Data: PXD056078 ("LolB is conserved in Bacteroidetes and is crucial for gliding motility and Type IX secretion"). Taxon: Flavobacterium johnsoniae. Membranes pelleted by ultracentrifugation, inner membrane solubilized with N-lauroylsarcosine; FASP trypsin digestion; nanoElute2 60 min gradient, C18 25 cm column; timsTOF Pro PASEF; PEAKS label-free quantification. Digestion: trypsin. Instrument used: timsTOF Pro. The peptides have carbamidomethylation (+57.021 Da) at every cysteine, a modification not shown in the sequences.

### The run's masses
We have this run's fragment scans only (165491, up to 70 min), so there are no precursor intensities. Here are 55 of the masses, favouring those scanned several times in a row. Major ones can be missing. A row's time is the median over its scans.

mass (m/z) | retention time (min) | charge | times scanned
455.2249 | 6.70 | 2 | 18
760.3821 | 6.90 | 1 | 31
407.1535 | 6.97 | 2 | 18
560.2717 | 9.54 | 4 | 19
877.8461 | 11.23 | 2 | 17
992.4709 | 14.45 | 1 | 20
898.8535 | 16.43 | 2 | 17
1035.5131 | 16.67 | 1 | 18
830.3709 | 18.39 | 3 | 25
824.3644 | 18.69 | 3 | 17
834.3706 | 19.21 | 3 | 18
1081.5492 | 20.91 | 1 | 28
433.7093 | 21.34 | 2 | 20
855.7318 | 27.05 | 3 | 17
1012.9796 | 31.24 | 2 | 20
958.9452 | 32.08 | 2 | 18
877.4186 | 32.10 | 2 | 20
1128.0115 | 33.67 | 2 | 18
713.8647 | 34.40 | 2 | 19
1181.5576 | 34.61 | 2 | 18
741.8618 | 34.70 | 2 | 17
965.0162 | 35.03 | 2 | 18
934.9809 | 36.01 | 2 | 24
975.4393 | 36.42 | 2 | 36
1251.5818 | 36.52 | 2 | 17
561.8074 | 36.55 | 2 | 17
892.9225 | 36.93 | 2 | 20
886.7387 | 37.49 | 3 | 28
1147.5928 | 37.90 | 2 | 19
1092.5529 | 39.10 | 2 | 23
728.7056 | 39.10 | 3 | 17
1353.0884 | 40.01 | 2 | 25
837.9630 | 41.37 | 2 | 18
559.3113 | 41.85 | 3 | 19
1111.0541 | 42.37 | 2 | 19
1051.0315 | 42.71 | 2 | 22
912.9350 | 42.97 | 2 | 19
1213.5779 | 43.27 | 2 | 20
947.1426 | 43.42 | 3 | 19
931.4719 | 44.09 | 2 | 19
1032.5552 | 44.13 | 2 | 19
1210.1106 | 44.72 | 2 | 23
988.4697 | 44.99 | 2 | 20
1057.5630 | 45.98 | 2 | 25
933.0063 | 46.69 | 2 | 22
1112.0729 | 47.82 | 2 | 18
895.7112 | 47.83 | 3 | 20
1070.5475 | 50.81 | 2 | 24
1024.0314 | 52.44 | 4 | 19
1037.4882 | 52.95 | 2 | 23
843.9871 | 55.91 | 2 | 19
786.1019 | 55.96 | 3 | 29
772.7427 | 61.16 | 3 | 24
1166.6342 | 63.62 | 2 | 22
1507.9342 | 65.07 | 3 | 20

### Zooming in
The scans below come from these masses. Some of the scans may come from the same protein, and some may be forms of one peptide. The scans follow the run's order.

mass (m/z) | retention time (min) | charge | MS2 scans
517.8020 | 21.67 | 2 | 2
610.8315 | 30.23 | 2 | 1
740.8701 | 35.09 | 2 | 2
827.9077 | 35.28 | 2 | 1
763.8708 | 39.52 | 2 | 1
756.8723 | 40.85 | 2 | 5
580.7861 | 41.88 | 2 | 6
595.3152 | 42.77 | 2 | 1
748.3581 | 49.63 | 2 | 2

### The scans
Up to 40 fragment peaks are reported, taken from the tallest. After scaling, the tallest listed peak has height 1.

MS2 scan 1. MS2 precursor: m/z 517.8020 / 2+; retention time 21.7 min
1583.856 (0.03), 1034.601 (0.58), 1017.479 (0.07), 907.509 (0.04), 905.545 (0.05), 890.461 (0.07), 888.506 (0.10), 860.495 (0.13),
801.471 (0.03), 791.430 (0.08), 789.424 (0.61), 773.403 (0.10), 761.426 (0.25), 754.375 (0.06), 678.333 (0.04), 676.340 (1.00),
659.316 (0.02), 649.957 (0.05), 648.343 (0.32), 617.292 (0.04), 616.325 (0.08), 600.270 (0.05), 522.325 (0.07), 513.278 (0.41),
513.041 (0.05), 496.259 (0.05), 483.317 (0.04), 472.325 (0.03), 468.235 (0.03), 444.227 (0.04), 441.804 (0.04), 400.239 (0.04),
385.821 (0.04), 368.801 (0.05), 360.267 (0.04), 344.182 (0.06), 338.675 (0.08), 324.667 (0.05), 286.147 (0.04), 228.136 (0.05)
Interpreted peaks:
- y4, 522.33
- b2, 286.15
- b4, 513.28
- b5, 676.34
- b5^2, 338.68
- b6, 789.42
- b7, 888.51
- y7-18, 860.50
- b4-17, 496.26
- b5-17, 659.32
- a5, 648.34
- a6, 761.43
- prec, 1034.60
- internal-LN, 228.14
Leading candidate: RELNYLVK (confidence 0.99)
From: Uncharacterized protein (Fjoh_4154, A5FCA6)

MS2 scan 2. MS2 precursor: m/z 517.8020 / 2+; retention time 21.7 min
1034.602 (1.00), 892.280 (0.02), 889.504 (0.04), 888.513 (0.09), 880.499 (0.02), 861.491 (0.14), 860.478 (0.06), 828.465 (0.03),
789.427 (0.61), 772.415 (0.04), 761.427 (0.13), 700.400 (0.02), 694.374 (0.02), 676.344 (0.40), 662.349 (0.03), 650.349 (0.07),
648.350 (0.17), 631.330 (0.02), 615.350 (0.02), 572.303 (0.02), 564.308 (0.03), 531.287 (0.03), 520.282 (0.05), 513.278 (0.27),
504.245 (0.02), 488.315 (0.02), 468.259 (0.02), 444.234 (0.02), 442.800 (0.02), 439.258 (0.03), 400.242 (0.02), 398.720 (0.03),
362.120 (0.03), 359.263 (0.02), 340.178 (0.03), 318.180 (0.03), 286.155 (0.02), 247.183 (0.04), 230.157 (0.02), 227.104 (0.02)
The same precursor as scan 1 and at about the same time. The peaks in common include that scan's b2, b4, b5 and b6.
Interpreted peaks:
- y3, 359.26
- b2, 286.16
- b4, 513.28
- b5, 676.34
- b6, 789.43
- y7-18, 860.48
- a5, 648.35
- a6, 761.43
- prec, 1034.60
Leading candidate: RELNYLVK (confidence 0.85)
From: Uncharacterized protein (Fjoh_4154, A5FCA6)

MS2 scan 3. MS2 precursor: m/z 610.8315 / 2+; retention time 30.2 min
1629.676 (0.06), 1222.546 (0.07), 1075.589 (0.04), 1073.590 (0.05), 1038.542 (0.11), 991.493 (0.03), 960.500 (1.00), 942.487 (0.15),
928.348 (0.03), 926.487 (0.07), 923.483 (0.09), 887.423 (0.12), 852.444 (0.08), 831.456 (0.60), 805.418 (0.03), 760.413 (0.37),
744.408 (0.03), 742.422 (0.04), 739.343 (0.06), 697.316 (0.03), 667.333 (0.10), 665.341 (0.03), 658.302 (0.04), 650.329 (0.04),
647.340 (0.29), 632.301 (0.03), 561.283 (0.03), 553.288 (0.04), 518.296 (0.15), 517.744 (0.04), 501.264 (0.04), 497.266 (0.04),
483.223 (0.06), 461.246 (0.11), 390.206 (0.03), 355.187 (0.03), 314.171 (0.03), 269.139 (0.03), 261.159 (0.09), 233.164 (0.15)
Interpreted peaks:
- y5, 518.30
- y6, 647.34
- y7, 760.41
- y8, 831.46
- y9, 960.50
- y10, 1073.59
- b2, 261.16
- b3, 390.21
- b4, 461.25
- y5-17, 501.26
- y7-18, 742.42
- y9-18, 942.49
- a2, 233.16
- internal-IEA, 314.17
Leading candidate: FIEAIENGTVK (confidence 0.99)
From: Uncharacterized protein (Fjoh_4154, A5FCA6)

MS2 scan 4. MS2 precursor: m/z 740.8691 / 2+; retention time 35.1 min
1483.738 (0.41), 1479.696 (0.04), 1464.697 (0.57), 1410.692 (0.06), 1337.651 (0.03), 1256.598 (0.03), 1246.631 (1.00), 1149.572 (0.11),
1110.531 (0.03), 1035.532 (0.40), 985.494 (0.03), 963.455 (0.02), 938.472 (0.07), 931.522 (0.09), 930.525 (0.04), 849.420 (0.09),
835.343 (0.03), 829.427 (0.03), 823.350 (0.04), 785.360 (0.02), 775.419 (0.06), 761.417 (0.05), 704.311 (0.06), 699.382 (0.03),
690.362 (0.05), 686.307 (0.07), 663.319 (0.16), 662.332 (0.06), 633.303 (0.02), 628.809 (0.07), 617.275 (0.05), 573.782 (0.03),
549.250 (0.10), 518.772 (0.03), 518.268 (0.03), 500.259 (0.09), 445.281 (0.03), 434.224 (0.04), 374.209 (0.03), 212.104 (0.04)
Interpreted peaks:
- y4, 434.22
- y5, 549.25
- y6, 662.33
- y7, 775.42
- y8, 938.47
- y9, 1035.53
- y9^2, 518.27
- y10, 1149.57
- y11, 1246.63
- internal-PN, 212.10
- internal-PYL, 374.21
- y9^2 isotope, 518.77
Leading candidate: AYPNPYLLDTGEK (confidence 0.99)
From: Uncharacterized protein (Fjoh_4154, A5FCA6)
Probably mixed in: QPFFNSVYPNNR (2+), giving y4 500.26, y5 663.32, y7 849.42, y8 963.46, y9 1110.53

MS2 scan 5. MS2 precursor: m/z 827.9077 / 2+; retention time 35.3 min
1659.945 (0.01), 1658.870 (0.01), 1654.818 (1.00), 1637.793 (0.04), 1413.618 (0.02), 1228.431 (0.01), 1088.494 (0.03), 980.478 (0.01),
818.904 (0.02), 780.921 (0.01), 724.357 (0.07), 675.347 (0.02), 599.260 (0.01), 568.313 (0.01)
Interpreted peaks:
- y8, 980.48
- y12, 1413.62
- b6, 675.35
- b9, 1088.49
- prec-18^2, 818.90
- prec, 1654.82
Leading candidate: KLNGFDSYYYSLGK (confidence 0.60)
From: Uncharacterized protein (Fjoh_4154, A5FCA6), if the peptide is right

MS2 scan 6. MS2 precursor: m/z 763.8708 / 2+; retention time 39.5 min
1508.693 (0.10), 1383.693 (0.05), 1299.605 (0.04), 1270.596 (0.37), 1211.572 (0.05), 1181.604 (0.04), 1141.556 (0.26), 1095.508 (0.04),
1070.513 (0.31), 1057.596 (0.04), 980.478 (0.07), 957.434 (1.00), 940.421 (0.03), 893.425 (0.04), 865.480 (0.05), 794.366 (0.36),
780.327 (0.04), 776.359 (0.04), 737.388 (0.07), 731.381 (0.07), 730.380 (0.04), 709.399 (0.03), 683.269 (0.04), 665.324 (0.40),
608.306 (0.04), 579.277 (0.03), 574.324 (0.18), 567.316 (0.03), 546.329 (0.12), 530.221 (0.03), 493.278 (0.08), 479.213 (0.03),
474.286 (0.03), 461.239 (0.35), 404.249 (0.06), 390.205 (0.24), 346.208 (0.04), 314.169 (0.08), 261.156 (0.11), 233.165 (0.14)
Interpreted peaks:
- y4, 404.25
- y5, 567.32
- y6, 730.38
- y7, 893.43
- y8, 980.48
- y9, 1095.51
- y11, 1299.61
- b5-17, 530.22
- b7-17, 780.33
Leading candidate: LNGFDSYYYSLGK (confidence 0.90)
From: Uncharacterized protein (Fjoh_4154, A5FCA6)

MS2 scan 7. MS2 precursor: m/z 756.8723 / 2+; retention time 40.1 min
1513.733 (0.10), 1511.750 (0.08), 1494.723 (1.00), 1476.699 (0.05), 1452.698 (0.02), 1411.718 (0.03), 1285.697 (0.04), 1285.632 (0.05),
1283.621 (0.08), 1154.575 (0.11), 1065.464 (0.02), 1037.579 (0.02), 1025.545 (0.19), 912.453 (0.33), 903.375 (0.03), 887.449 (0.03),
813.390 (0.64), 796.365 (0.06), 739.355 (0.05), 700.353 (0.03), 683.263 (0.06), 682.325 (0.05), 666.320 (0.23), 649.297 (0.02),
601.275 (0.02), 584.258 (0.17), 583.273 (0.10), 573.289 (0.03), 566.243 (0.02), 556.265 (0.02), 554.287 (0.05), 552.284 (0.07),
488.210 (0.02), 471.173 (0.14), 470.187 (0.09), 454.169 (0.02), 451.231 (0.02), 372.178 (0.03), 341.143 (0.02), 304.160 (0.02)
Interpreted peaks:
- y2, 304.16
- y3, 451.23
- y4, 552.28
- y5, 666.32
- y6, 813.39
- y7, 912.45
- y8, 1025.55
- y9, 1154.58
- y10, 1283.62
- b5, 601.28
- b6, 700.35
- y5-17, 649.30
- y6-17, 796.37
- b3-18, 341.14
- b4-18, 470.19
- b4-17, 471.17
- b5-18, 583.27
- b5-17, 584.26
- a5, 573.29
- internal-EEL, 372.18
Leading candidate: QTEELVFNTFER (confidence 0.99)
From: Uncharacterized protein (Fjoh_4154, A5FCA6)

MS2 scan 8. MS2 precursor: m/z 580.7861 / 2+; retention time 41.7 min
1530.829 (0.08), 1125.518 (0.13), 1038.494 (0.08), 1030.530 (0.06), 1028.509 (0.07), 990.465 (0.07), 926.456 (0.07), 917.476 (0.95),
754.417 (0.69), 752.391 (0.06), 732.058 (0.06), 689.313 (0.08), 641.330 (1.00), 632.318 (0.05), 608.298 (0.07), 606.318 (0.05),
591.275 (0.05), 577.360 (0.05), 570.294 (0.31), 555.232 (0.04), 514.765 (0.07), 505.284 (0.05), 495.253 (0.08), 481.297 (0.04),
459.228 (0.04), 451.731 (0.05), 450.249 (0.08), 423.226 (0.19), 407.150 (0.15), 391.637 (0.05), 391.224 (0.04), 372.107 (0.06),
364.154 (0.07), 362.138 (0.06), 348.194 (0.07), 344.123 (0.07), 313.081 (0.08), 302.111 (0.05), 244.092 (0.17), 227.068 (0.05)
Interpreted peaks:
- y3, 423.23
- y4, 570.29
- y5, 641.33
- y6, 754.42
- y7, 917.48
- b2, 244.09
- b3, 407.15
- b5, 591.28
- y8-17, 1028.51
- y8-17^2, 514.77
- b2-17, 227.07
- internal-YIA, 348.19
Leading candidate: DQYIAFFEK (confidence 0.99)
From: Uncharacterized protein (Fjoh_4154, A5FCA6)

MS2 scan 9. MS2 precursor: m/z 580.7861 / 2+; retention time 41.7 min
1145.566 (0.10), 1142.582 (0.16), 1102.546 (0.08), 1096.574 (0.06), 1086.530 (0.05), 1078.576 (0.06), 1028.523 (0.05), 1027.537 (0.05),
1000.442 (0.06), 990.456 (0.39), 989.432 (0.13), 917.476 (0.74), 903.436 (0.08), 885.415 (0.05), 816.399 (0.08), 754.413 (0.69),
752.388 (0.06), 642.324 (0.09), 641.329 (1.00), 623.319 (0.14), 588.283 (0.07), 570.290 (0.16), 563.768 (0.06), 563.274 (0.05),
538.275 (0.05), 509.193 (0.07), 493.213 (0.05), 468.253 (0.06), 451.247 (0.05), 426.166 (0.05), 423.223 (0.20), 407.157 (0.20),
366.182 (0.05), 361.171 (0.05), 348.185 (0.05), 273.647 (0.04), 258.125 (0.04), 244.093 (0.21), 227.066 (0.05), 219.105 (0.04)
Same precursor as scan 8 and at about the same time. The peaks in common include scan 8's b2, b3, y3, y4, y5, y6 and y7.
Interpreted peaks:
- y3, 423.22
- y4, 570.29
- y5, 641.33
- y6, 754.41
- y7, 917.48
- b2, 244.09
- b3, 407.16
- b7, 885.42
- y5-18, 623.32
- b2-17, 227.07
- internal-AFF, 366.18
Leading candidate: DQYIAFFEK (confidence 0.99)
From: Uncharacterized protein (Fjoh_4154, A5FCA6)

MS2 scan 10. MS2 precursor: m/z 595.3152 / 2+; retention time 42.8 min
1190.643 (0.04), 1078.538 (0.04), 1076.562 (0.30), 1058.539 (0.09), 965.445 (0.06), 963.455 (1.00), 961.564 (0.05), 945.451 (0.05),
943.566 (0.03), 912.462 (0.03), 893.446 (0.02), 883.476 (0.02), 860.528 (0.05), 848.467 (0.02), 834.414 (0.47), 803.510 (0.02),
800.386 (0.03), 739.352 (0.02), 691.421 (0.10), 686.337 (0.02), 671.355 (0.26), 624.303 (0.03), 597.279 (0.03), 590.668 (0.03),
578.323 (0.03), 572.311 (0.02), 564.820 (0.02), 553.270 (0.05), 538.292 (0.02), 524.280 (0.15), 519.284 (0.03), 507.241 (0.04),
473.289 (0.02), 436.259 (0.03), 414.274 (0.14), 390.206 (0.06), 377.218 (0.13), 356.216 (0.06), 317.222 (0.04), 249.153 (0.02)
Interpreted peaks:
- y3, 377.22
- y4, 524.28
- y5, 671.36
- y6, 834.41
- y7, 963.46
- y8, 1076.56
- b3, 356.22
- b4, 519.28
- y7-18, 945.45
- y8-18, 1058.54
- internal-IEYF, 553.27
Leading candidate: IIEYFFTTR (confidence 0.99)
From: Uncharacterized protein (Fjoh_4154, A5FCA6)

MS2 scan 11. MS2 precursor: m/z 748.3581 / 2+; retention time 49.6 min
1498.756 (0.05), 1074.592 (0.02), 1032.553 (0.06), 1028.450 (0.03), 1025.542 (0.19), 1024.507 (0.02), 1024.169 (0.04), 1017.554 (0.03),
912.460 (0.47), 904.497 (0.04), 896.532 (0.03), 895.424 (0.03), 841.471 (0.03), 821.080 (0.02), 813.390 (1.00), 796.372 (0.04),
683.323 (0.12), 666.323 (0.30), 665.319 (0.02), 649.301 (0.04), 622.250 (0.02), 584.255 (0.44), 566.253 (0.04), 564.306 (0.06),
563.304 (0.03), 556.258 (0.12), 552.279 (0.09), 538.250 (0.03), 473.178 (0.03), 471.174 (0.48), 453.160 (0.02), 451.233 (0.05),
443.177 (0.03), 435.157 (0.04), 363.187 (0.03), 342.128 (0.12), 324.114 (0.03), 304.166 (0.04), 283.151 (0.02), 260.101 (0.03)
Against scan 7, the neutral mass is about 17.03 Da lighter. The peaks in common include scan 7's y2, y3, y4, y5, y6, y7 and y8. Shifted by that mass: that scan's b5 to 584.26, b6 to 683.32.
Interpreted peaks:
- y2, 304.17
- y3, 451.23
- y4, 552.28
- y5, 666.32
- y6, 813.39
- y7, 912.46
- y8, 1025.54
- b3, 342.13
- b4, 471.17
- b5, 584.26
- b6, 683.32
- y5-17, 649.30
- y6-17, 796.37
- y7-17, 895.42
- b4-18, 453.16
- b5-18, 566.25
- b6-18, 665.32
- b9-17, 1028.45
- a4, 443.18
Leading candidate: (pyro)-QTEELVFNTFER (confidence 0.99)
From: Uncharacterized protein (Fjoh_4154, A5FCA6)

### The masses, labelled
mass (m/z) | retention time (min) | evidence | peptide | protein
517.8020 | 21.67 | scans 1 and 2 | RELNYLVK | Uncharacterized protein (A5FCA6)
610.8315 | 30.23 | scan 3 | FIEAIENGTVK | Uncharacterized protein (A5FCA6)
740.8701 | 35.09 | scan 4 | AYPNPYLLDTGEK | Uncharacterized protein (A5FCA6)
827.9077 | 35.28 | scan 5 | KLNGFDSYYYSLGK (uncertain) | Uncharacterized protein (A5FCA6), if the peptide is right
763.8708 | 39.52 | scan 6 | LNGFDSYYYSLGK | Uncharacterized protein (A5FCA6)
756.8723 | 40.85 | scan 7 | QTEELVFNTFER | Uncharacterized protein (A5FCA6)
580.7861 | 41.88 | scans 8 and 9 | DQYIAFFEK | Uncharacterized protein (A5FCA6)
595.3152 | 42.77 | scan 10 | IIEYFFTTR | Uncharacterized protein (A5FCA6)
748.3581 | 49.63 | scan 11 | (pyro)-QTEELVFNTFER | Uncharacterized protein (A5FCA6)

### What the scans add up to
- Scans 1, 2, 3, 4, 6, 7, 8, 9, 10 and 11: 7 peptides of Uncharacterized protein (Fjoh_4154, A5FCA6). These scans cover residues 2-9, 20-30, 34-46, 52-60, 65-73 and 77-101 of its 453 residues. Scan 5 may belong here too.